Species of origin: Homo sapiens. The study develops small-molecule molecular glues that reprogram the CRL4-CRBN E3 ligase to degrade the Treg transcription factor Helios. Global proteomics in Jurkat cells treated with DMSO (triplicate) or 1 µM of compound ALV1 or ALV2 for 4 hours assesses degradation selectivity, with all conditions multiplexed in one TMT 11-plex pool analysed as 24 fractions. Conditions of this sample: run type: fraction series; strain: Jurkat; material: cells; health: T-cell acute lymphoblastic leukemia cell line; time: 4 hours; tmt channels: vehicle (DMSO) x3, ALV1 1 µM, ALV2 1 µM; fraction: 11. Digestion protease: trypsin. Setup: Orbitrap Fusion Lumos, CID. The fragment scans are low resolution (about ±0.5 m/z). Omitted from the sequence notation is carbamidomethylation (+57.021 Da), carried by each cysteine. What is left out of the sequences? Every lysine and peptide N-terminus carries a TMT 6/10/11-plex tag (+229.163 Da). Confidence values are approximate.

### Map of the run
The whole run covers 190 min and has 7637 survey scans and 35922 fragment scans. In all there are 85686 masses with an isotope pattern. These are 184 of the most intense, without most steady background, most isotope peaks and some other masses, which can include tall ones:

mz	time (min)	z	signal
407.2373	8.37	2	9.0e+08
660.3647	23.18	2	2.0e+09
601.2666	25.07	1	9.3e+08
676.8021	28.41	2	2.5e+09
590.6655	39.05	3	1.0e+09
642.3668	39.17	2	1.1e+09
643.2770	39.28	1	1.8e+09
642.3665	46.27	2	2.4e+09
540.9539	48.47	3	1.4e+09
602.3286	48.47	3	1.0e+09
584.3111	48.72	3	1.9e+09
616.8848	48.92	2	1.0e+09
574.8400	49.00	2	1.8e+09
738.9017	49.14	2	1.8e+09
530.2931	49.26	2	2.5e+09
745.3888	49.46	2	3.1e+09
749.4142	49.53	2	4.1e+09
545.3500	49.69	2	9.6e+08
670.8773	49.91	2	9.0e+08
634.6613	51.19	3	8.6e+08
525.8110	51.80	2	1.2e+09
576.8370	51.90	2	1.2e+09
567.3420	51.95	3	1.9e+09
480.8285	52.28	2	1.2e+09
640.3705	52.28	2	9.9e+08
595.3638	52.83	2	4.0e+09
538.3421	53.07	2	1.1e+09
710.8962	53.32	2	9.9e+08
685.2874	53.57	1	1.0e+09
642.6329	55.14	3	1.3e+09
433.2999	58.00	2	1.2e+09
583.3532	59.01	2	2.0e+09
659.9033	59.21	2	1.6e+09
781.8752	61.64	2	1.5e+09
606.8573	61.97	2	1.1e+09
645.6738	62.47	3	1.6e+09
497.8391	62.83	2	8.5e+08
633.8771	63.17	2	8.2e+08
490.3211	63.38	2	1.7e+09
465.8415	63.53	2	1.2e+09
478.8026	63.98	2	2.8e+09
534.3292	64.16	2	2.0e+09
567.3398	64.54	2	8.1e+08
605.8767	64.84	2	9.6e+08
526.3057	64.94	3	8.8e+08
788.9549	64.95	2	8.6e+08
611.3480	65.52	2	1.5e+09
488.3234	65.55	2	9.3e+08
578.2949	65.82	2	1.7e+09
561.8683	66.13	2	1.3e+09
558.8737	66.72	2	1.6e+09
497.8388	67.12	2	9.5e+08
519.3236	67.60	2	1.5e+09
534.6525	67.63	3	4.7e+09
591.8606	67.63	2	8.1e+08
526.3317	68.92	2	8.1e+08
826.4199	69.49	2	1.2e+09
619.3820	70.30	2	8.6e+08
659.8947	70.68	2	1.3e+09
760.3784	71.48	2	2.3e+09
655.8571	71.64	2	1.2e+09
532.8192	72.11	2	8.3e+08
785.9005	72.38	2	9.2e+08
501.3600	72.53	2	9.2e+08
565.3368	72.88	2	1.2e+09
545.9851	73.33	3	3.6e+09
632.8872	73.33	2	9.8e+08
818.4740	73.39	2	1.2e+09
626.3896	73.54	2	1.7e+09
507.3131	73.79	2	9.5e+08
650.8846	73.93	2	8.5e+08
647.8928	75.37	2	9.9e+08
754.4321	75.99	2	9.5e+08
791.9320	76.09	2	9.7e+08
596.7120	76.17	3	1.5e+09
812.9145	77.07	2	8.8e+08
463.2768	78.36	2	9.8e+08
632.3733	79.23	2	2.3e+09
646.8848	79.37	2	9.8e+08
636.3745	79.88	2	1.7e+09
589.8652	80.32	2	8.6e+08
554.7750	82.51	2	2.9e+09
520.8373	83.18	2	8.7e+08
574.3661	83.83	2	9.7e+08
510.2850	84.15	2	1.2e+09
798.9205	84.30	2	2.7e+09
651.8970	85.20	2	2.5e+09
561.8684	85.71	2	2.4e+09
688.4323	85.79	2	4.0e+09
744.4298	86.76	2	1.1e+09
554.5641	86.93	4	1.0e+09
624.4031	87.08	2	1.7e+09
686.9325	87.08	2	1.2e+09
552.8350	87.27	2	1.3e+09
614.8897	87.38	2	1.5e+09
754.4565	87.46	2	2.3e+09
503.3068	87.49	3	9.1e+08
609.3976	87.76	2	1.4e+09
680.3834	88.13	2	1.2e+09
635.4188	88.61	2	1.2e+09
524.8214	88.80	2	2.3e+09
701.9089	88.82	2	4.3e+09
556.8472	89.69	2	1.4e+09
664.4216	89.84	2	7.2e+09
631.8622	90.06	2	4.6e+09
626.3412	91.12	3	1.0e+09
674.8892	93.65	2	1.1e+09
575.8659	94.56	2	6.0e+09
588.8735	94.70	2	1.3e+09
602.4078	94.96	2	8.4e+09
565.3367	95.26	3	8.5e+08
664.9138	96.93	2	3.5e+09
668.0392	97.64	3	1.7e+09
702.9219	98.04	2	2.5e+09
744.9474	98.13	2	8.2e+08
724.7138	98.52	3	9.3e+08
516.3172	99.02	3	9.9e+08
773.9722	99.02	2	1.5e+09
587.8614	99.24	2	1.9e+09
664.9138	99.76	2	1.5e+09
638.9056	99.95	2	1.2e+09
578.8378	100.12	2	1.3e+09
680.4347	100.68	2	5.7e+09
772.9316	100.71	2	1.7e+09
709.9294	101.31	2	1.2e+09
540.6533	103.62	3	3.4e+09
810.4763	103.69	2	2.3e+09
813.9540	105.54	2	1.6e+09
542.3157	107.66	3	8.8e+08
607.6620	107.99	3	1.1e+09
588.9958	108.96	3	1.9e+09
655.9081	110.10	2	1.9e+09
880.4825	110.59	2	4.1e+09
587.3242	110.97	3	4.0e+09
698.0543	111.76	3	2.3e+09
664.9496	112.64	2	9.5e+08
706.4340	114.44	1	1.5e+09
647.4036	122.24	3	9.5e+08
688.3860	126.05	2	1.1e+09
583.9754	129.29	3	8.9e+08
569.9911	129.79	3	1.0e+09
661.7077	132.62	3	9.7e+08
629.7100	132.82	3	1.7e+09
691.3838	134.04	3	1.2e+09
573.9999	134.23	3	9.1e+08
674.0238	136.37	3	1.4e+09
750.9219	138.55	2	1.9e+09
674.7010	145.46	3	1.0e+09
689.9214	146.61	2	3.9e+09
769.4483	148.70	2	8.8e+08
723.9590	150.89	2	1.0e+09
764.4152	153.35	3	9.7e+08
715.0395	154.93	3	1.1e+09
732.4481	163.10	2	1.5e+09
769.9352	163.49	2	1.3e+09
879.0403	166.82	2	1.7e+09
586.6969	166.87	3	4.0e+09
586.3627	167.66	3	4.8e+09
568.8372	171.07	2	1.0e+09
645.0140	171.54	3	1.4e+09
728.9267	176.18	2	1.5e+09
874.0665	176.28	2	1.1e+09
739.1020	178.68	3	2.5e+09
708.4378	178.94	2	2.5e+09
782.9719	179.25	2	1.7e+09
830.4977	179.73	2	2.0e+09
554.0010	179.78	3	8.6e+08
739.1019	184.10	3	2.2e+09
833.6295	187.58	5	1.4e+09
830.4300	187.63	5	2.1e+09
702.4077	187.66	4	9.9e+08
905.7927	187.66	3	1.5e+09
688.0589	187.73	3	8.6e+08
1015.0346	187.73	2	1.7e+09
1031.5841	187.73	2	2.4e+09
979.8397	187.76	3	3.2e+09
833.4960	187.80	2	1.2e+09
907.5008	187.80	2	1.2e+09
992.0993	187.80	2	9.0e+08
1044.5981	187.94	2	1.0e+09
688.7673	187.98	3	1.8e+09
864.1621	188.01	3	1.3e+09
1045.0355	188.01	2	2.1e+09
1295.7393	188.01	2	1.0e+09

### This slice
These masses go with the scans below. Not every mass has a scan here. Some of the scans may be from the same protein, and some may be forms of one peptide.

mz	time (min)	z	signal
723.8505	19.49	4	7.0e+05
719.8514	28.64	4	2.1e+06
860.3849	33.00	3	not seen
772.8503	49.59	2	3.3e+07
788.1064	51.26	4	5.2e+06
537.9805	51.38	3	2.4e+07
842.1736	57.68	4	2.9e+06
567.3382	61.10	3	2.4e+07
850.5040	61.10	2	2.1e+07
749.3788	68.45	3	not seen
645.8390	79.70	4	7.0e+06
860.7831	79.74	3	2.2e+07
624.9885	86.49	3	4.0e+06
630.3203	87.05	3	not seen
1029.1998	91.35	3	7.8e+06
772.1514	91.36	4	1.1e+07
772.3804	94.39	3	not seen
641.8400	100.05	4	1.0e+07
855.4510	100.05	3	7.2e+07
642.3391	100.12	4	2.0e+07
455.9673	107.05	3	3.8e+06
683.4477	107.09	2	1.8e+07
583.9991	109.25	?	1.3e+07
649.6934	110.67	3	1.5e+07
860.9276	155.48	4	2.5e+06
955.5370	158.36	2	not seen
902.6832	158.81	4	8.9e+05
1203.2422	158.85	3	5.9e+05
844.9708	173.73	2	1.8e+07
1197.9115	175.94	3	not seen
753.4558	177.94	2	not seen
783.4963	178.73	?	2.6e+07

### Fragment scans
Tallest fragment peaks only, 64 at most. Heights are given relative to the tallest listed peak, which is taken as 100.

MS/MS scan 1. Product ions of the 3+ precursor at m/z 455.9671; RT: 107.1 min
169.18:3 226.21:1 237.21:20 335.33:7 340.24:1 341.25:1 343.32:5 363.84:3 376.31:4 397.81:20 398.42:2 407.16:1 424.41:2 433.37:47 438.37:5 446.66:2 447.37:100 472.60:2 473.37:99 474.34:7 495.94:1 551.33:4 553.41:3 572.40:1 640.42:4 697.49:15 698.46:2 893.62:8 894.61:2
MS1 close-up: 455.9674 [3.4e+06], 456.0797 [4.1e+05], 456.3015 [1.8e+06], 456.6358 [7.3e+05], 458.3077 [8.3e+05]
Assigned peaks: 376.31 -> y1, 473.37 -> y2, 237.21 -> y2(2+), 572.40 -> y3, 335.33 -> y4(2+), 363.84 -> y5(2+), 343.32 -> b1, 553.41 -> b3, 640.42 -> b4, 697.49 -> b5, 397.81 -> b6(2+), 893.62 -> b7, 447.37 -> b7(2+), 438.37 -> b7-18(2+), 474.34 -> y2 M+1, 698.46 -> b5 M+1, 894.61 -> b7 M+1
Sequence: IPLSGPVPK, 99%
From: Cell division cycle 7-related protein kinase (CDC7, O00311)

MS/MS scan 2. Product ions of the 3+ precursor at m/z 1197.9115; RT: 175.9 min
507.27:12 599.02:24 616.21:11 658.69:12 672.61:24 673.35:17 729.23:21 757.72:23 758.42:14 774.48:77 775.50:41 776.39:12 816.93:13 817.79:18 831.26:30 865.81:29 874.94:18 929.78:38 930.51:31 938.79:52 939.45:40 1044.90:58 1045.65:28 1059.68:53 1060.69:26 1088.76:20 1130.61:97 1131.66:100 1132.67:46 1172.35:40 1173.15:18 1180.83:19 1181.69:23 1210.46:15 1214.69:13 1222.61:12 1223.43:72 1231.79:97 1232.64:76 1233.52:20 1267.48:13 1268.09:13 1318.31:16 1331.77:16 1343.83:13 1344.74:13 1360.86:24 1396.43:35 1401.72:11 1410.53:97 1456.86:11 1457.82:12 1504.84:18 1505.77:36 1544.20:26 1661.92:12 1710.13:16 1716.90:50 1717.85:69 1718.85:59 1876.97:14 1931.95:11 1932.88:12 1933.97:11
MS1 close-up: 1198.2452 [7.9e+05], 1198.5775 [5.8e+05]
Assigned peaks: 507.27 -> y4, 774.48 -> y7, 1130.61 -> y10, 1504.84 -> y14, 1716.90 -> y16, 1931.95 -> y18, 1267.48 -> y23(2+), 673.35 -> b5, 1059.68 -> b9, 599.02 -> b10(2+), 1343.83 -> b11, 672.61 -> b11(2+), 1456.86 -> b12, 729.23 -> b12(2+), 757.72 -> b13(2+), 831.26 -> b14(2+), 938.79 -> b16(2+), 1044.90 -> b18(2+), 1131.66 -> b20(2+), 1214.69 -> y11-17, 929.78 -> b16-18(2+), 1172.35 -> b21-18(2+), 1222.61 -> b22-18(2+), 1231.79 -> b22(2+) or y11, 775.50 -> y7 M+1, 1060.69 -> b9 M+1, 1344.74 -> b11 M+1, 1932.88 -> y18 M+1
Sequence: SNGQGSALDHFLGFSQPDSSVTPCVPAVSMNR, 99%
From: GTPase Era, mitochondrial (ERAL1, O75616)

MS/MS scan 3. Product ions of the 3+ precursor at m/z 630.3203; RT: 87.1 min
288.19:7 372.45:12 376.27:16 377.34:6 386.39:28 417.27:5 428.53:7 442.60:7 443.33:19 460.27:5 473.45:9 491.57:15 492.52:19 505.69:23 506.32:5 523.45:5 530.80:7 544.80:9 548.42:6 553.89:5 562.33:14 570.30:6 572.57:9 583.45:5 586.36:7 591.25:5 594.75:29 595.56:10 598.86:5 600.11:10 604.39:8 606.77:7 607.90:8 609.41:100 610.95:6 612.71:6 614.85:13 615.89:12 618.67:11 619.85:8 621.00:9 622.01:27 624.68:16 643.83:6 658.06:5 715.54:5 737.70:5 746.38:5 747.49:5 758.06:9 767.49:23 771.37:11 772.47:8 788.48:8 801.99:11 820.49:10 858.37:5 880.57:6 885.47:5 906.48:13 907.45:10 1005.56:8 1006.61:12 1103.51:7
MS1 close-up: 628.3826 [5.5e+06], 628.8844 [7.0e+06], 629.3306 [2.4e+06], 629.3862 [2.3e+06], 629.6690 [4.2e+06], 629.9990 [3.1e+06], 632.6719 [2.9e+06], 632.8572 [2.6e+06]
Assigned peaks: 288.19 -> y2, 417.27 -> y3, 746.38 -> y6, 906.48 -> y7, 1005.56 -> y8, 771.37 -> b4, 386.39 -> b4(2+), 492.52 -> b6(2+), 572.57 -> b7(2+), 624.68 -> p-18(3+)
Sequence: M[Oxidation]QEHIVCLTDEIR, 99%
From: Centrosomal protein of 97 kDa (CEP97, Q8IW35)

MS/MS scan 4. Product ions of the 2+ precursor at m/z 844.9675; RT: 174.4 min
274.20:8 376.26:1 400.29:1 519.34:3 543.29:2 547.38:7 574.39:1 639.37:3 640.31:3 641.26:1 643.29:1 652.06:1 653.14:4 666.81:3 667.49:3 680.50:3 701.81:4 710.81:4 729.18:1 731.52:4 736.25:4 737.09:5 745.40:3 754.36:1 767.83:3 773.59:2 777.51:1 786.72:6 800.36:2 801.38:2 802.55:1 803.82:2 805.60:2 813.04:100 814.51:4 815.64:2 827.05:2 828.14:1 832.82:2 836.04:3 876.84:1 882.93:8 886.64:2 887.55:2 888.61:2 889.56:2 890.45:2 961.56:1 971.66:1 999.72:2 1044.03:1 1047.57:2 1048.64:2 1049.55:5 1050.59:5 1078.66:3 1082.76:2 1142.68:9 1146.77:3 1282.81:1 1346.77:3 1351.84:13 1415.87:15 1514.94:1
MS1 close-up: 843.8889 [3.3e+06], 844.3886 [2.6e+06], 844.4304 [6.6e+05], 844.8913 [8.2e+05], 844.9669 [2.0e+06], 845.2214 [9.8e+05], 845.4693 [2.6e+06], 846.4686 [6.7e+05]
Assigned peaks: 274.20 -> y2, 1142.68 -> y10, 1346.77 -> y12, 547.38 -> b3, 773.59 -> b5, 886.64 -> b6, 999.72 -> b7, 1146.77 -> b8, 1415.87 -> b11, 1514.94 -> b12, 1282.81 -> b10-18, 519.34 -> a3, 836.04 -> p-18(2+)
Sequence: LGFPEIIM[Oxidation]PGDVR, 99%
From: Dedicator of cytokinesis protein 2 (DOCK2, Q92608)

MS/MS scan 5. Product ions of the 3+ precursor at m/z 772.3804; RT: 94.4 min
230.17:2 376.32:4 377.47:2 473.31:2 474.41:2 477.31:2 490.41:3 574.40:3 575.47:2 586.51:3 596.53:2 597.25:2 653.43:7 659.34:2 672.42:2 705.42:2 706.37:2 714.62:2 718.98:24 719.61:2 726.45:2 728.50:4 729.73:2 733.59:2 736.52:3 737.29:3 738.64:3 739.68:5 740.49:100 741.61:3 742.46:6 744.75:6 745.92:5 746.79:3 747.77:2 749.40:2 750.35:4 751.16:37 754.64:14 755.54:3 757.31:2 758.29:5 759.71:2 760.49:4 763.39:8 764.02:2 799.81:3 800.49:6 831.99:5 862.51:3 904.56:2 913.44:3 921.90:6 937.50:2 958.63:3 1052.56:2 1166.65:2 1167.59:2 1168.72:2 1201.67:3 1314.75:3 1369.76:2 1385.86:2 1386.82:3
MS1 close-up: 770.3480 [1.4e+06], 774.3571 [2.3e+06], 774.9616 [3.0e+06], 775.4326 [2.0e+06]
Assigned peaks: 376.32 -> y1, 490.41 -> y3, 800.49 -> y5, 937.50 -> y6, 1201.67 -> y8, 754.64 -> b4, 758.29 -> b10(2+), 913.44 -> b12(2+), 736.52 -> b4-18, 749.40 -> b10-18(2+), 726.45 -> a4, 755.54 -> b4 M+1
Sequence: M[Oxidation]YITCAEYTHFYGGK, 90%
From: RING-type E3 ubiquitin-protein ligase PPIL2 (PPIL2, Q13356)

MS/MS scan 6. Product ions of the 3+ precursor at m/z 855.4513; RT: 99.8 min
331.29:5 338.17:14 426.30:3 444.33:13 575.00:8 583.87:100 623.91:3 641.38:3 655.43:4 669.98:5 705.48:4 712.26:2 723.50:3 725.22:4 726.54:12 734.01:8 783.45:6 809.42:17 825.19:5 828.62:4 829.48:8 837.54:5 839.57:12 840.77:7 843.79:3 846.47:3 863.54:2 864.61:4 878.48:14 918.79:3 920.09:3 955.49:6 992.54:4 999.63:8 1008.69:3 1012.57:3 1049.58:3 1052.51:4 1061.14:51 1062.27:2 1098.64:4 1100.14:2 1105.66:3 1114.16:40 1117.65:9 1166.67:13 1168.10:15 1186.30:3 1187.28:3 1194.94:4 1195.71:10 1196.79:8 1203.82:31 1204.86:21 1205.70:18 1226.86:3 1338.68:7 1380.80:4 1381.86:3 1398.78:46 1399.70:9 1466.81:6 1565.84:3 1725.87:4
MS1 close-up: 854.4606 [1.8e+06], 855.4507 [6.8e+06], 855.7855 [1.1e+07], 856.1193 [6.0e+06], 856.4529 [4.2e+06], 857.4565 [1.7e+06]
Assigned peaks: 338.17 -> y2, 712.26 -> y5, 809.42 -> y6, 1166.67 -> y7, 583.87 -> y7(2+), 641.38 -> y8(2+), 1338.68 -> y9, 669.98 -> y9(2+), 705.48 -> y10(2+), 1466.81 -> y11, 734.01 -> y11(2+), 1565.84 -> y12, 783.45 -> y12(2+), 1725.87 -> y13, 863.54 -> y13(2+), 920.09 -> y14(2+), 955.49 -> y15(2+), 1012.57 -> y16(2+), 1061.14 -> y17(2+), 1117.65 -> y18(2+), 331.29 -> b1, 444.33 -> b2, 655.43 -> b4, 726.54 -> b5, 839.57 -> b6, 999.63 -> b7, 1098.64 -> b8, 1226.86 -> b10, 1398.78 -> b12, 878.48 -> b13(2+), 992.54 -> b15(2+), 1049.58 -> b16(2+), 1114.16 -> b17(2+), 1195.71 -> b18(2+), 426.30 -> b2-18, 1380.80 -> b12-18, 840.77 -> b6 M+1, 1381.86 -> b12-18 M+1, 1399.70 -> b12 M+1
Sequence: TLPNAICVGAGDKPMNEYR, 99%
From: Dedicator of cytokinesis protein 2 (DOCK2, Q92608)

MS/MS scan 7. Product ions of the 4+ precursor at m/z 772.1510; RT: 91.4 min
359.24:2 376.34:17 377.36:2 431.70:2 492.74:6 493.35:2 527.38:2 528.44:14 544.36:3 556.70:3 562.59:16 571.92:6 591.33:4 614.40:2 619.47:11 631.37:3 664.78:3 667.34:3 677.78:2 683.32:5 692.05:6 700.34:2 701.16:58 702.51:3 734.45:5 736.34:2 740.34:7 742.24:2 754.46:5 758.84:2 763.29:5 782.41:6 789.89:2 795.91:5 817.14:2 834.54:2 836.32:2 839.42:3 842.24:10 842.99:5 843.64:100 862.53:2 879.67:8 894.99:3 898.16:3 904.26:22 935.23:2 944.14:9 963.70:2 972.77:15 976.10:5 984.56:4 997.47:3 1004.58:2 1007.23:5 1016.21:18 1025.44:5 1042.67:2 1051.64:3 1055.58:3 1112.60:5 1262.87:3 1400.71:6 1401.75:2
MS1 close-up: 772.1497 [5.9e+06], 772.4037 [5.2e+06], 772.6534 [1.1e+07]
Assigned peaks: 376.34 -> y1, 562.59 -> y2, 619.47 -> y3, 734.45 -> y4, 862.53 -> y5, 1400.71 -> y11, 701.16 -> y11(2+), 879.67 -> y12(2+), 944.14 -> y13(2+), 972.77 -> y14(2+), 1016.21 -> y15(2+), 1051.64 -> y16(2+), 359.24 -> b1, 527.38 -> b3, 614.40 -> b4, 984.56 -> b7, 1055.58 -> b8, 528.44 -> b8(2+), 843.64 -> b12(2+), 976.10 -> b15(2+), 1004.58 -> b16(2+), 1112.60 -> b18(2+), 1262.87 -> b21(2+), 544.36 -> y2-18, 683.32 -> b5-18, 834.54 -> b12-18(2+), 377.36 -> y1 M+1, 1401.75 -> y11 M+1
Sequence: EPASSPWASGEKPPAGSEQDGWK, 99%
From: Death-inducer obliterator 1 (DIDO1, Q9BTC0)

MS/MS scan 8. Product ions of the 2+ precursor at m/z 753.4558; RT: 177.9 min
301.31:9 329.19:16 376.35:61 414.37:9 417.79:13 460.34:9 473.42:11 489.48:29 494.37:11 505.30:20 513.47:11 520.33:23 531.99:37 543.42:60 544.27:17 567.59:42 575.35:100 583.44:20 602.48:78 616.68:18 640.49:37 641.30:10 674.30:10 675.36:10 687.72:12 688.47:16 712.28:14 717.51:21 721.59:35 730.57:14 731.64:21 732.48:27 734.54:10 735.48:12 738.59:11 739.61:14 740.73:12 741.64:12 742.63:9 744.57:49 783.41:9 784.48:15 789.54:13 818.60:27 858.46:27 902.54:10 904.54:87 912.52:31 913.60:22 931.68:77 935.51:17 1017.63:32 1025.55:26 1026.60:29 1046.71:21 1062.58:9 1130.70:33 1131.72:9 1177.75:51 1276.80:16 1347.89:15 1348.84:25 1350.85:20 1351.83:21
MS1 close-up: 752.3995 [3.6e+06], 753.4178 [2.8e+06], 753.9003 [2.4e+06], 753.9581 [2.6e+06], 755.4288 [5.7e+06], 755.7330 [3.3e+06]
Assigned peaks: 376.35 -> y1, 489.48 -> y2, 602.48 -> y3, 717.51 -> y4, 818.60 -> y5, 931.68 -> y6, 1046.71 -> y7, 1177.75 -> y8, 329.19 -> b1, 460.34 -> b2, 575.35 -> b3, 688.47 -> b4, 789.54 -> b5, 904.54 -> b6, 1017.63 -> b7, 1130.70 -> b8, 301.31 -> a1, 744.57 -> p-18(2+), 1131.72 -> b8 M+1
Sequence: VMDITDIIK, 99%
From: Dedicator of cytokinesis protein 2 (DOCK2, Q92608)

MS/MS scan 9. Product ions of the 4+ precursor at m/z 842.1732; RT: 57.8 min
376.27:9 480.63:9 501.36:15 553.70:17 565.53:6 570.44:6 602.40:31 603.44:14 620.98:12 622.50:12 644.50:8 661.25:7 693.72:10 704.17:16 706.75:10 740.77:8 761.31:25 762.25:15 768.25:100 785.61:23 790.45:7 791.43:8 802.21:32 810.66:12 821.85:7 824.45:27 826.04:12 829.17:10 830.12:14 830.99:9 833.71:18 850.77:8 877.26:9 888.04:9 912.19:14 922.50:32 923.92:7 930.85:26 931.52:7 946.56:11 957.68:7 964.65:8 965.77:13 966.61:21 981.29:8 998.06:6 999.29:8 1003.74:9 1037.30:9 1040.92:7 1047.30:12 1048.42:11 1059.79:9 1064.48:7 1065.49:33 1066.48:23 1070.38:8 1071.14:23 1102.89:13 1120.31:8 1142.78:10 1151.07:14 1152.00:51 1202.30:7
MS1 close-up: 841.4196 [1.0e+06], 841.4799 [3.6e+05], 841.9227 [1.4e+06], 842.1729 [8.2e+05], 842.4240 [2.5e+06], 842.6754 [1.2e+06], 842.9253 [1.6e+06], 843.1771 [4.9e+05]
Assigned peaks: 376.27 -> y1, 602.40 -> y3, 480.63 -> y4(2+), 565.53 -> y6(2+), 622.50 -> y7(2+), 704.17 -> y8(2+), 930.85 -> y12(2+), 620.98 -> y12(3+), 1102.89 -> y15(2+), 1151.07 -> y16(2+), 501.36 -> b3, 661.25 -> b4, 790.45 -> b5, 877.26 -> b6, 964.65 -> b7, 1065.49 -> b8, 922.50 -> b21(3+), 603.44 -> y3 M+1, 1066.48 -> b8 M+1
Sequence: EAACESSTPSWASDHNYNAVKPEK, 99%
From: Death-inducer obliterator 1 (DIDO1, Q9BTC0)

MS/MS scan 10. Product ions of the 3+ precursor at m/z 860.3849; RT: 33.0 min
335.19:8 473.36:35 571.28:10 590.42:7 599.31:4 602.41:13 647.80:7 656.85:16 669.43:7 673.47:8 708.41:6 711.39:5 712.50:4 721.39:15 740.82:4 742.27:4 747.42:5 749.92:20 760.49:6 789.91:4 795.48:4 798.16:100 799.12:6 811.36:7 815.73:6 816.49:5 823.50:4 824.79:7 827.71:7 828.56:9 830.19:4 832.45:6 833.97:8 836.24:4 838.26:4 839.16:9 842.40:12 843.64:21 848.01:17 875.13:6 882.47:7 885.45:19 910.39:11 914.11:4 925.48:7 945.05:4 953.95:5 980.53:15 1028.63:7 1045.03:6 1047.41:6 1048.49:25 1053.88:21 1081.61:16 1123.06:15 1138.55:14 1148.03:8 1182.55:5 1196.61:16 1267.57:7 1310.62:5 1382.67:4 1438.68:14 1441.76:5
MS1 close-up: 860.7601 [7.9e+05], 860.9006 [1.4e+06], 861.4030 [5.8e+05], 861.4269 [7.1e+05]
Assigned peaks: 335.19 -> y2, 711.39 -> y6, 798.16 -> y7, 885.45 -> y8, 1081.61 -> y10, 1138.55 -> y11, 1267.57 -> y12, 1382.67 -> y13, 828.56 -> y16(2+), 571.28 -> b3, 708.41 -> b4, 795.48 -> b5, 599.31 -> b9(2+), 656.85 -> b10(2+), 1441.76 -> b11, 721.39 -> b11(2+), 749.92 -> b12(2+), 848.01 -> b14(2+), 1123.06 -> b20(2+), 839.16 -> b14-18(2+), 799.12 -> y7 M+1
Sequence: DLLHSEGSEN[Deamidated]EGPVSSSSSDCR, 95%
From: Serine/threonine-protein phosphatase 4 regulatory subunit 2 (PPP4R2, Q9NY27)

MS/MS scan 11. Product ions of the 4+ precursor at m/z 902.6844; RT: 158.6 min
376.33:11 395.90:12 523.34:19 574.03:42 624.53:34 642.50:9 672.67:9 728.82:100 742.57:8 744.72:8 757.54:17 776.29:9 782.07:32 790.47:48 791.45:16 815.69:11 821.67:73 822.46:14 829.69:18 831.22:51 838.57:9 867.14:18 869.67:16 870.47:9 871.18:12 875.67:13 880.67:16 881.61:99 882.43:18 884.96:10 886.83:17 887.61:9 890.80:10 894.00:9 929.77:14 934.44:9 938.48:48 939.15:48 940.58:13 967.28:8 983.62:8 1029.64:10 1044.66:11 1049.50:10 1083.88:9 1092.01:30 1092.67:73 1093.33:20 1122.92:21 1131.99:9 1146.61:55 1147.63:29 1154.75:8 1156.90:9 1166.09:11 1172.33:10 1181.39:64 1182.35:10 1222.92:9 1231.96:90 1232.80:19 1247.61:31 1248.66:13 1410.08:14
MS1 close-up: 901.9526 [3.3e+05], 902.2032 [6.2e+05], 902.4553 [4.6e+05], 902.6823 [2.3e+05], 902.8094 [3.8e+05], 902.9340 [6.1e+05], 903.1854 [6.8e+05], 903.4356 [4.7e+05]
Relative to scan 2, the neutral mass is about 16.00 Da heavier. Shared peaks include that scan's b11(2+), b12(2+), b13(2+), b14(2+), b16(2+) and b18(2+). Moved by the same mass: scan 2's y4 to 523.34, y7 to 790.47, y10 to 1146.61.
Assigned peaks: 523.34 -> y4, 790.47 -> y7, 395.90 -> y7(2+), 1049.50 -> y9, 1146.61 -> y10, 574.03 -> y10(2+), 1247.61 -> y11, 624.53 -> y11(2+), 867.14 -> y16(2+), 672.67 -> b11(2+), 728.82 -> b12(2+), 757.54 -> b13(2+), 831.22 -> b14(2+), 938.48 -> b16(2+), 1044.66 -> b18(2+), 1181.39 -> b21(2+), 1231.96 -> b22(2+), 1410.08 -> b25(2+), 742.57 -> b6-18, 929.77 -> b16-18(2+), 1172.33 -> b21-18(2+), 791.45 -> y7 M+1, 1147.63 -> y10 M+1, 1248.66 -> y11 M+1
Sequence: SNGQGSALDHFLGFSQPDSSVTPCVPAVSM[Oxidation]NR, 90%
From: GTPase Era, mitochondrial (ERAL1, O75616)

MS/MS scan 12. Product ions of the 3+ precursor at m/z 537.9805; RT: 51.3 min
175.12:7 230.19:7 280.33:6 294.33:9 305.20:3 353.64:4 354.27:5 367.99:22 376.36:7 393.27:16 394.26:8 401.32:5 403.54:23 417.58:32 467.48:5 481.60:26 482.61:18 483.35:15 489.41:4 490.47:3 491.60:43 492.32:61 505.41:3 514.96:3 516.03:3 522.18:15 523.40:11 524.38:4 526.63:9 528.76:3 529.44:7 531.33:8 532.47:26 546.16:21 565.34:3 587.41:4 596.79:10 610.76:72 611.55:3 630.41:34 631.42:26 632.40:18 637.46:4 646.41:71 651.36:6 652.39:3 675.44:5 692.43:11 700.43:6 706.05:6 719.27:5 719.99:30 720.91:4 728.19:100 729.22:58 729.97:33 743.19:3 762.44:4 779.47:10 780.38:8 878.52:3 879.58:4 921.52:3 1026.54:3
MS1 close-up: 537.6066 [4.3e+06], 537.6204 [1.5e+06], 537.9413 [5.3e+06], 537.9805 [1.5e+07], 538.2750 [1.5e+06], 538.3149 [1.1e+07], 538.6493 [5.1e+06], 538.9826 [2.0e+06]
Assigned peaks: 175.12 -> y1, 393.27 -> y3, 522.18 -> y4, 651.36 -> y5, 779.47 -> y6, 878.52 -> y7, 587.41 -> b1, 294.33 -> b1(2+), 367.99 -> b2(2+), 417.58 -> b3(2+), 481.60 -> b4(2+), 546.16 -> b5(2+), 610.76 -> b6(2+), 305.20 -> y2-17, 652.39 -> y5 M+1
Sequence: KFVQEEAFR, 99%
From: Centrosomal protein of 97 kDa (CEP97, Q8IW35)

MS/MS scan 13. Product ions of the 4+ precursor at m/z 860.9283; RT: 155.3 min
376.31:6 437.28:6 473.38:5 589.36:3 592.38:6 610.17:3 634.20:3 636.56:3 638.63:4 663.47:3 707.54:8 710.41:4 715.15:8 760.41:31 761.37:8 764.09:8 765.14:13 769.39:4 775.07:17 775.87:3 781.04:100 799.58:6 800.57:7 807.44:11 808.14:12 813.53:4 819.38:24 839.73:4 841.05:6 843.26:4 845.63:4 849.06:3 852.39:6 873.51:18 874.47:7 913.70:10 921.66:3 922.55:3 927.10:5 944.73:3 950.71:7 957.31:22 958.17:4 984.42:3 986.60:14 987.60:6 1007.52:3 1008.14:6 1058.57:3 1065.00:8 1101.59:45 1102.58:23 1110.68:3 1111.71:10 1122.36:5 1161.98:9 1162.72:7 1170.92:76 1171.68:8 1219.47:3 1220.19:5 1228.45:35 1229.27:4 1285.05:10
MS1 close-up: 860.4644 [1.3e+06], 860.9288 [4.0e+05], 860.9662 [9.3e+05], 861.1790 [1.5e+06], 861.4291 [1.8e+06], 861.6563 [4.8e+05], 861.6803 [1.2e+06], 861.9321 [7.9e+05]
Assigned peaks: 376.31 -> y1, 592.38 -> y3, 663.47 -> y4, 921.66 -> y6, 1058.57 -> y7, 707.54 -> y10(2+), 807.44 -> y12(2+), 913.70 -> y14(2+), 957.31 -> y15(2+), 1122.36 -> y18(2+), 1170.92 -> y19(2+), 781.04 -> y19(3+), 1228.45 -> y20(2+), 819.38 -> y20(3+), 1285.05 -> y21(2+), 589.36 -> b3, 760.41 -> b5, 873.51 -> b6, 986.60 -> b7, 1101.59 -> b8, 765.14 -> b12(2+), 473.38 -> y2-18, 1111.71 -> y8-18, 1161.98 -> y19-18(2+) or y19-17(2+), 761.37 -> b5 M+1, 874.47 -> b6 M+1, 987.60 -> b7 M+1, 1102.58 -> b8 M+1
Sequence: DEDGNILDPDNTSVISLFHAHEEATDK, 99%
From: Dedicator of cytokinesis protein 2 (DOCK2, Q92608)

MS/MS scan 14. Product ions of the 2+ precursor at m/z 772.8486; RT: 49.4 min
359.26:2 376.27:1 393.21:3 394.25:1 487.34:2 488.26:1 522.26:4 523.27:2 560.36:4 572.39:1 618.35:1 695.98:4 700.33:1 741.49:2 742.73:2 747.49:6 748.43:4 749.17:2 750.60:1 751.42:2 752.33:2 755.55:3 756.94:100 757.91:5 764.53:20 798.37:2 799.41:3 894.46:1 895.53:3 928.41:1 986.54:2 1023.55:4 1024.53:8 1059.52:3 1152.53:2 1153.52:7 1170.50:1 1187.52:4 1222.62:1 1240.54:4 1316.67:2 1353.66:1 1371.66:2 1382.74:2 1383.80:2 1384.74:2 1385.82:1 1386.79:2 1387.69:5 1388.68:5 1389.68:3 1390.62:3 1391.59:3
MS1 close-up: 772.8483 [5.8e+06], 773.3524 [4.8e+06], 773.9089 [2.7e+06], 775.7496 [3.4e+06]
Assigned peaks: 393.21 -> y3, 522.26 -> y4, 798.37 -> y6, 359.26 -> b1, 487.34 -> b2, 618.35 -> b3, 747.49 -> b4, 894.46 -> b5, 1023.55 -> b6, 1152.53 -> b7, 394.25 -> y3 M+1
Sequence: EQMEFEESMR, 99%
From: Dedicator of cytokinesis protein 2 (DOCK2, Q92608)

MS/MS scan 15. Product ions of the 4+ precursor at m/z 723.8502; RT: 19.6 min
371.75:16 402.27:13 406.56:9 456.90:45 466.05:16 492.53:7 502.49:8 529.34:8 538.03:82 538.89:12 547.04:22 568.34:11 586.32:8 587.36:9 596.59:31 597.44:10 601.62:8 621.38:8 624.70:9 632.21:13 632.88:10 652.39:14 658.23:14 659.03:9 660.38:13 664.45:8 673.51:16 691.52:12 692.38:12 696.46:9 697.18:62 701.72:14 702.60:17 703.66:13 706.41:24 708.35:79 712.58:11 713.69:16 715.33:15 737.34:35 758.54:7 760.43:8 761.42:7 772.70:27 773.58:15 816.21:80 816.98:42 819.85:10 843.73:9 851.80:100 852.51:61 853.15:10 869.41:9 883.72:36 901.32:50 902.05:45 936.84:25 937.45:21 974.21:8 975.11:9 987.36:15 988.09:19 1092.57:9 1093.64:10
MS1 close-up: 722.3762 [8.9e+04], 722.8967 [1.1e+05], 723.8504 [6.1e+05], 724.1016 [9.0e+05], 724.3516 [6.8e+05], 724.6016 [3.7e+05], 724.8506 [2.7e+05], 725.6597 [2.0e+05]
Assigned peaks: 621.38 -> y5, 758.54 -> y6, 772.70 -> y14(2+), 816.21 -> y15(2+), 851.80 -> y16(2+), 901.32 -> y17(2+), 936.84 -> y18(2+), 987.36 -> y19(2+), 402.27 -> b2, 586.32 -> b4, 673.51 -> b5, 760.43 -> b6, 1092.57 -> b9, 974.21 -> b18(2+), 568.34 -> b4-18 or y16(3+), 737.34 -> y13(2+) or b14-18(2+)
Sequence: TAPSSSCTAVASAASRPDSTHM[Oxidation]VEAR, 99%
From: Death-inducer obliterator 1 (DIDO1, Q9BTC0)

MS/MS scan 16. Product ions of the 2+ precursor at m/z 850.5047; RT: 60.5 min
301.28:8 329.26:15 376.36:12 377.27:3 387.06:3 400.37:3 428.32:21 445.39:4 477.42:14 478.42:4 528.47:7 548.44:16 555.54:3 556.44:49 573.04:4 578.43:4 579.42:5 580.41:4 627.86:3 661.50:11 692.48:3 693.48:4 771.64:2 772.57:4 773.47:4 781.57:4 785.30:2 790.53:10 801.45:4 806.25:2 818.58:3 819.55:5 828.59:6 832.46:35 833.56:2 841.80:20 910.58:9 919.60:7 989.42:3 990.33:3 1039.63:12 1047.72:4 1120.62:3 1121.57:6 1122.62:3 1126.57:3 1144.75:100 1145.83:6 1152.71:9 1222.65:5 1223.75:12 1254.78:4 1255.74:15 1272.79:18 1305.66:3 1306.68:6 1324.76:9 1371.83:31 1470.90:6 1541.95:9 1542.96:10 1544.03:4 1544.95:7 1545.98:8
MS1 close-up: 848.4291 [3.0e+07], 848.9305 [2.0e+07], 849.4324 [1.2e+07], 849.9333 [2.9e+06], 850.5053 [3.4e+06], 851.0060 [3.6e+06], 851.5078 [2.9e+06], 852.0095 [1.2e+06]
Assigned peaks: 376.36 -> y1, 477.42 -> y2, 548.44 -> y3, 661.50 -> y4, 790.53 -> y5, 919.60 -> y6, 1047.72 -> y7, 1144.75 -> y8, 573.04 -> y8(2+), 1272.79 -> y9, 1371.83 -> y10, 329.26 -> b1, 428.32 -> b2, 556.44 -> b3, 781.57 -> b5, 910.58 -> b6, 1039.63 -> b7, 1152.71 -> b8, 1223.75 -> b9, 1324.76 -> b10, 772.57 -> y5-18, 773.47 -> y5-17, 1254.78 -> y9-18, 1255.74 -> y9-17, 301.28 -> a1, 400.37 -> a2, 528.47 -> a3, 841.80 -> p-18(2+), 377.27 -> y1 M+1, 478.42 -> y2 M+1, 1145.83 -> y8 M+1
Sequence: VVQPQEEIATK, 99%
From: Integrator complex subunit 4 (INTS4, Q96HW7)

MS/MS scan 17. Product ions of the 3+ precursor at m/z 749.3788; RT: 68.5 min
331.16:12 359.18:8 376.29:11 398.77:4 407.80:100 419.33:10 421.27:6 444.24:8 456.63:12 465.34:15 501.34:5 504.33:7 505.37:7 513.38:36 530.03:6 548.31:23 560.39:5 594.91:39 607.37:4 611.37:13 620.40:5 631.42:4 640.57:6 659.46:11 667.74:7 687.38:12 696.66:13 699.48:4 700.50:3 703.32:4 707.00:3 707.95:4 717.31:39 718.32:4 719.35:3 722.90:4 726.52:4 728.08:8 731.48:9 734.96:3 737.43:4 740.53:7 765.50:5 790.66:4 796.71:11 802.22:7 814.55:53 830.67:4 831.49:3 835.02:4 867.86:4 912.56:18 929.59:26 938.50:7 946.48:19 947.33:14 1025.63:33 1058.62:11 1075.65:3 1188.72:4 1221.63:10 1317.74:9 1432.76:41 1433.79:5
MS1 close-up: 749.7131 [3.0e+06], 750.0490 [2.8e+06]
Assigned peaks: 376.29 -> y1, 620.40 -> y3, 814.55 -> y5, 407.80 -> y5(2+), 929.59 -> y6, 465.34 -> y6(2+), 1058.62 -> y7, 530.03 -> y7(2+), 1221.63 -> y8, 611.37 -> y8(2+), 501.34 -> b3, 687.38 -> b5, 912.56 -> b8, 1025.63 -> b9, 513.38 -> b9(2+), 1188.72 -> b10, 594.91 -> b10(2+), 1317.74 -> b11, 1432.76 -> b12, 765.50 -> b13(2+), 699.48 -> y4-18, 726.52 -> b6-18, 504.33 -> b9-18(2+), 707.95 -> b12-18(2+), 717.31 -> b12(2+) or y4, 1433.79 -> b12 M+1
Sequence: EAAGEGPALYEDPPDQ[Deamidated]K, 95%
From: DNA repair nuclease/redox regulator APEX1 (APEX1, P27695)

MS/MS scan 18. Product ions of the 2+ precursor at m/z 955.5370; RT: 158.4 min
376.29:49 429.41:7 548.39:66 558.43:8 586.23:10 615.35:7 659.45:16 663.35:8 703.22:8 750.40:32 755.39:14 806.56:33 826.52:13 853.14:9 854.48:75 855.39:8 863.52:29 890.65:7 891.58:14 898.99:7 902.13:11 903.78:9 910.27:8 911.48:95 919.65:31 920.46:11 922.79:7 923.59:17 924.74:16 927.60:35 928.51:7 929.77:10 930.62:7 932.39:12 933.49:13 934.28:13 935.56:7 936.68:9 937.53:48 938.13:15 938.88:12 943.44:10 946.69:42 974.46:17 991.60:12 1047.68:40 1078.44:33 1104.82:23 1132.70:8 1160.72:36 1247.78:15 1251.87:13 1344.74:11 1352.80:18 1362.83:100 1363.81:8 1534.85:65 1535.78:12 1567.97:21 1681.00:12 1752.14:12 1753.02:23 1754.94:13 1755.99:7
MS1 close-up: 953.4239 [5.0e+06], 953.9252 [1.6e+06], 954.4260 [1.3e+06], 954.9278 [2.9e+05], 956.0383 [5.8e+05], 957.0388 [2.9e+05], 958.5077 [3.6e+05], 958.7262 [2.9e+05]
Assigned peaks: 376.29 -> y1, 548.39 -> y3, 663.35 -> y4, 750.40 -> y5, 863.52 -> y6, 991.60 -> y7, 1104.82 -> y8, 1251.87 -> y9, 1352.80 -> y10, 1567.97 -> y12, 558.43 -> b3, 659.45 -> b4, 806.56 -> b5, 919.65 -> b6, 1047.68 -> b7, 1160.72 -> b8, 1247.78 -> b9, 1362.83 -> b10, 1534.85 -> b12, 1344.74 -> b10-18, 891.58 -> a6, 946.69 -> p-18(2+), 920.46 -> b6 M+1, 1363.81 -> b10 M+1, 1535.78 -> b12 M+1
Sequence: LSQTFLQLSDGDK, 99%
From: Dedicator of cytokinesis protein 2 (DOCK2, Q92608)

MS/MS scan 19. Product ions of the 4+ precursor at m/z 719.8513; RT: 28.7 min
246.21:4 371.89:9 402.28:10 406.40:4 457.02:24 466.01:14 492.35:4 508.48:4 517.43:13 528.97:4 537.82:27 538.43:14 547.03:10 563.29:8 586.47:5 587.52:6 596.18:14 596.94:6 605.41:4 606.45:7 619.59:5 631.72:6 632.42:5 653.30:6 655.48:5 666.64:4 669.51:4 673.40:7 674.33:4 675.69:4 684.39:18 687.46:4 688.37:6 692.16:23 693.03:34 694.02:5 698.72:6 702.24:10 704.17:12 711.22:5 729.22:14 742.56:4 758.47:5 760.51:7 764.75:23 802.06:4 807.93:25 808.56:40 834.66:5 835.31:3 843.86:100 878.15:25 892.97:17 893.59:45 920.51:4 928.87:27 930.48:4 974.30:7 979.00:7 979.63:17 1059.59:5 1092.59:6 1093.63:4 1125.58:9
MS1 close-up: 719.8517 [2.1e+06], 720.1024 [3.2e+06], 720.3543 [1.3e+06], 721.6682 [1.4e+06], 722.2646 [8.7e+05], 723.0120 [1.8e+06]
Against scan 15, the neutral mass is about 16.00 Da lighter. Shared peaks include scan 15's b2, b4, b5, b6 and b9. Shifted by that mass, divided by the ion's charge: that scan's y5 to 605.41, y15(2+) to 807.93, y16(2+) to 843.86, y17(2+) to 892.97, y18(2+) to 928.87.
Assigned peaks: 246.21 -> y2, 605.41 -> y5, 371.89 -> y6(2+), 930.48 -> y8, 466.01 -> y8(2+), 729.22 -> y13(2+), 807.93 -> y15(2+), 843.86 -> y16(2+), 892.97 -> y17(2+), 928.87 -> y18(2+), 979.00 -> y19(2+), 402.28 -> b2, 586.47 -> b4, 673.40 -> b5, 760.51 -> b6, 920.51 -> b7, 1092.59 -> b9, 547.03 -> b9(2+), 1125.58 -> y10-17, 764.75 -> y14(2+) or y22(3+), 1093.63 -> b9 M+1
Sequence: TAPSSSCTAVASAASRPDSTHMVEAR, 99%
From: Death-inducer obliterator 1 (DIDO1, Q9BTC0)

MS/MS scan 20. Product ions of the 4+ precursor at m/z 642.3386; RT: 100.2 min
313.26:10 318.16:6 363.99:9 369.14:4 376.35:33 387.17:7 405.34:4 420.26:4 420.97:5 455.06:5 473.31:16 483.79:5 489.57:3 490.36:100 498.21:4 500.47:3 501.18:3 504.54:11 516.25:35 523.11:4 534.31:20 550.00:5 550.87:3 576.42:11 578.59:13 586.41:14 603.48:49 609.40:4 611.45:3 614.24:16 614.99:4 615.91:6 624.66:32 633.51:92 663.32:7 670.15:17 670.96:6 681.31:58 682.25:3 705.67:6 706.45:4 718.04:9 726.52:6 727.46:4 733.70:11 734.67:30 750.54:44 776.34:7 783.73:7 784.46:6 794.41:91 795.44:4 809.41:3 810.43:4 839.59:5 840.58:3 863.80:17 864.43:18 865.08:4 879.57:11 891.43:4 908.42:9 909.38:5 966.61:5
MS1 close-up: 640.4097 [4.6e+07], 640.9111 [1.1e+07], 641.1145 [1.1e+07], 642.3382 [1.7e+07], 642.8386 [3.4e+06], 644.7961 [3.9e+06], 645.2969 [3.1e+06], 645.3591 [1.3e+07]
Assigned peaks: 810.43 -> y6, 734.67 -> y11(2+), 490.36 -> y11(3+), 863.80 -> y13(2+), 576.42 -> y13(3+), 726.52 -> b5, 363.99 -> b5(2+), 839.59 -> b6, 578.59 -> b9(2+), 633.51 -> b11-18(2+), 614.24 -> y14(3+) or b10(2+), 840.58 -> b6 M+1
Sequence: TLPNAICVGAGDKPMN[Deamidated]EYR picked at isotope +1, 30%; or TLPN[Deamidated]AICVGAGDKPMNEYR picked at isotope +1, 5%; or something else, 65%
From: Dedicator of cytokinesis protein 2 (DOCK2, Q92608), if the peptide is right

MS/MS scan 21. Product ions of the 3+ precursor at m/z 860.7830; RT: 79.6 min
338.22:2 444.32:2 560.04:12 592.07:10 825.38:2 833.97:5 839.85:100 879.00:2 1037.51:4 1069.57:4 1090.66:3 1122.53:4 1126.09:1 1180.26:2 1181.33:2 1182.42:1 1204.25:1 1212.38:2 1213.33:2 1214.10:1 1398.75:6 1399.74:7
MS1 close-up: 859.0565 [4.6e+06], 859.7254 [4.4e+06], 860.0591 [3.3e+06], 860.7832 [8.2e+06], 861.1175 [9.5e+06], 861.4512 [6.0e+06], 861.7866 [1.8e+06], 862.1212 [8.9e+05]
Against scan 6, the neutral mass is about 16.00 Da heavier. Recurring here: scan 6's b2, b12 and y2. Moved by the same mass, divided by the ion's charge: that scan's b17(2+) to 1122.53, y6 to 825.38, y7(2+) to 592.07.
Assigned peaks: 338.22 -> y2, 825.38 -> y6, 592.07 -> y7(2+), 444.32 -> b2, 1398.75 -> b12, 1122.53 -> b17(2+)
Sequence: TLPNAICVGAGDKPM[Oxidation]NEYR, 90%
From: Dedicator of cytokinesis protein 2 (DOCK2, Q92608)

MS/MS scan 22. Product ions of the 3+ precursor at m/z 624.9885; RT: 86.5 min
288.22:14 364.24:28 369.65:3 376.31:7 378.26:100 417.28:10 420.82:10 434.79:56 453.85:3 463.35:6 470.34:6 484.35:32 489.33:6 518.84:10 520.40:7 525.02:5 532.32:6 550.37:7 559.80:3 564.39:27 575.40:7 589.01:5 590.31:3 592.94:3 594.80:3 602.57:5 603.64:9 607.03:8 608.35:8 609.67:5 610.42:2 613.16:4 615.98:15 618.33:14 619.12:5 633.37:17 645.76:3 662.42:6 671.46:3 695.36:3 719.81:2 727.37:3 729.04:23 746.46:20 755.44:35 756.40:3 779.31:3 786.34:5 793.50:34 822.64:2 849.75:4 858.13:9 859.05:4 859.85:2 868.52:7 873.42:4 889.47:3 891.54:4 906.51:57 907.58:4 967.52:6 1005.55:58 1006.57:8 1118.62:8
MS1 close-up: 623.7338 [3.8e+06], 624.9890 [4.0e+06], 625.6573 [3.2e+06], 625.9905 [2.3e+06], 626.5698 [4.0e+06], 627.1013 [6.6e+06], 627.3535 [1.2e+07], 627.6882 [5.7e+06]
Relative to scan 3, the neutral mass is about 16.00 Da lighter. Recurring here: that scan's y2, y3, y6, y7 and y8. Shifted by that mass, divided by the ion's charge: that scan's b4 to 755.44, b4(2+) to 378.26, b6(2+) to 484.35, b7(2+) to 564.39.
Assigned peaks: 288.22 -> y2, 417.28 -> y3, 532.32 -> y4, 633.37 -> y5, 746.46 -> y6, 906.51 -> y7, 453.85 -> y7(2+), 1005.55 -> y8, 1118.62 -> y9, 559.80 -> y9(2+), 489.33 -> b2, 618.33 -> b3, 755.44 -> b4, 378.26 -> b4(2+), 868.52 -> b5, 434.79 -> b5(2+), 967.52 -> b6, 484.35 -> b6(2+), 564.39 -> b7(2+), 671.46 -> b9(2+), 729.04 -> b10(2+), 793.50 -> b11(2+), 889.47 -> y7-17, 590.31 -> a3, 727.37 -> a4, 756.40 -> b4 M+1, 907.58 -> y7 M+1, 1006.57 -> y8 M+1
Sequence: MQEHIVCLTDEIR, 99%
From: Centrosomal protein of 97 kDa (CEP97, Q8IW35)

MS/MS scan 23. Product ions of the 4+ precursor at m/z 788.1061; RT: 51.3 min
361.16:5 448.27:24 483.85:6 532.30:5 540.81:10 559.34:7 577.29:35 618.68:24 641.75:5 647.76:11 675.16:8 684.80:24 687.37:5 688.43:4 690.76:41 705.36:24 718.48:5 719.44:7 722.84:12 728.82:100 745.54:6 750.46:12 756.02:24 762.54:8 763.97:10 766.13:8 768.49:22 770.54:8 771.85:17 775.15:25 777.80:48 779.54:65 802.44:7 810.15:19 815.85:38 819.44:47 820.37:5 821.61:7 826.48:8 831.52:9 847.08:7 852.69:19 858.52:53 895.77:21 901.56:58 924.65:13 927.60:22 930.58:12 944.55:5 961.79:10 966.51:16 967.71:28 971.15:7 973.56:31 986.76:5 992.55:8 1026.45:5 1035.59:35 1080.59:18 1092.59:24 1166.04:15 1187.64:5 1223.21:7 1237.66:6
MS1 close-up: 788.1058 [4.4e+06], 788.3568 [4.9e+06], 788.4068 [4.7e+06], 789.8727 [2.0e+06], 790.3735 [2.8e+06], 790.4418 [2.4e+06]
Assigned peaks: 361.16 -> y3, 448.27 -> y4, 577.29 -> y5, 705.36 -> y6, 819.44 -> y7, 966.51 -> y8, 483.85 -> y8(2+), 1080.59 -> y9, 540.81 -> y9(2+), 901.56 -> y16(2+), 675.16 -> b10(2+), 718.48 -> b11(2+), 927.60 -> b15(2+), 618.68 -> b15(3+), 971.15 -> b16(2+), 1035.59 -> b17(2+), 690.76 -> b17(3+), 1092.59 -> b18(2+), 728.82 -> b18(3+), 1166.04 -> b19(2+), 777.80 -> b19(3+), 1223.21 -> b20(2+), 815.85 -> b20(3+), 930.58 -> b23(3+), 973.56 -> b24(3+), 992.55 -> b25(3+), 559.34 -> y5-18, 687.37 -> y6-18, 802.44 -> y7-17, 820.37 -> y7 M+1
Sequence: WGLSSLSHNHSSESDSENFNQESEGR, 99%
From: E3 ubiquitin-protein ligase MARCHF7 (MARCHF7, Q9H992)

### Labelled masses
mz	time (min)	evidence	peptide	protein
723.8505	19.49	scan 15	TAPSSSCTAVASAASRPDSTHM[Oxidation]VEAR	DIDO1
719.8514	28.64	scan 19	TAPSSSCTAVASAASRPDSTHMVEAR	DIDO1
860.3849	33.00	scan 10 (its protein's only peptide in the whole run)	DLLHSEGSEN[Deamidated]EGPVSSSSSDCR	PPP4R2 (rests on one peptide)
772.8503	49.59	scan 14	EQMEFEESMR	DOCK2
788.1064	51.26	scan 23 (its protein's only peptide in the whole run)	WGLSSLSHNHSSESDSENFNQESEGR	MARCHF7 (rests on one peptide)
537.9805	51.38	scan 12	KFVQEEAFR	CEP97
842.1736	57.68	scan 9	EAACESSTPSWASDHNYNAVKPEK	DIDO1
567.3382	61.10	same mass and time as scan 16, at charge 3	VVQPQEEIATK	INTS4
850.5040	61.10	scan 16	VVQPQEEIATK	INTS4
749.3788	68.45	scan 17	EAAGEGPALYEDPPDQ[Deamidated]K	APEX1
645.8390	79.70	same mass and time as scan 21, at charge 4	TLPNAICVGAGDKPM[Oxidation]NEYR	DOCK2
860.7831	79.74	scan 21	TLPNAICVGAGDKPM[Oxidation]NEYR	DOCK2
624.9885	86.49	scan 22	MQEHIVCLTDEIR	CEP97
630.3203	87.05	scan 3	M[Oxidation]QEHIVCLTDEIR	CEP97
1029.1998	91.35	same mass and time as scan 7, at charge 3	EPASSPWASGEKPPAGSEQDGWK	DIDO1
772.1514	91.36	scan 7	EPASSPWASGEKPPAGSEQDGWK	DIDO1
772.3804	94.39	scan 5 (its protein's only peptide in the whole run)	M[Oxidation]YITCAEYTHFYGGK	PPIL2 (rests on one peptide)
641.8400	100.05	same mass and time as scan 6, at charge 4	TLPNAICVGAGDKPMNEYR	DOCK2
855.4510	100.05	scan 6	TLPNAICVGAGDKPMNEYR	DOCK2
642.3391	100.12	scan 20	TLPNAICVGAGDKPMN[Deamidated]EYR picked at isotope +1 (only a guess)	DOCK2, if the peptide is right
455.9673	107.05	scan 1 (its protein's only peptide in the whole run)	IPLSGPVPK	CDC7 (rests on one peptide)
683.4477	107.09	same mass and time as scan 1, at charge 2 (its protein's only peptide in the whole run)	IPLSGPVPK	CDC7 (rests on one peptide)
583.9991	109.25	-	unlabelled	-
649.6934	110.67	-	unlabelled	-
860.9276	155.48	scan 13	DEDGNILDPDNTSVISLFHAHEEATDK	DOCK2
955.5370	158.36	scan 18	LSQTFLQLSDGDK	DOCK2
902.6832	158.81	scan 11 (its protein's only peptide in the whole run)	SNGQGSALDHFLGFSQPDSSVTPCVPAVSM[Oxidation]NR	ERAL1 (rests on one peptide)
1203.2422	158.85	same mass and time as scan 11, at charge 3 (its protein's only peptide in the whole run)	SNGQGSALDHFLGFSQPDSSVTPCVPAVSM[Oxidation]NR	ERAL1 (rests on one peptide)
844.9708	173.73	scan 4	LGFPEIIM[Oxidation]PGDVR	DOCK2
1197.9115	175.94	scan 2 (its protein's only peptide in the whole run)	SNGQGSALDHFLGFSQPDSSVTPCVPAVSMNR	ERAL1 (rests on one peptide)
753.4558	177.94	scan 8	VMDITDIIK	DOCK2
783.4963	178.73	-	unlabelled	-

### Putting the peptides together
- Scans 3, 12 and 22: 2 peptides of Centrosomal protein of 97 kDa (CEP97, Q8IW35). These scans cover residues 593-605 and 618-626 of its 865 residues.
- Scans 4, 6, 8, 13, 14, 18 and 21: 6 peptides of Dedicator of cytokinesis protein 2 (DOCK2, Q92608). These scans cover residues 167-193, 327-335, 411-423, 459-477, 762-771 and 1783-1795 of its 1830 residues. Scan 20 may belong here too.
- Scans 7, 9, 15 and 19: 3 peptides of Death-inducer obliterator 1 (DIDO1, Q9BTC0). These scans cover residues 495-518, 970-995 and 1613-1635 of its 2240 residues.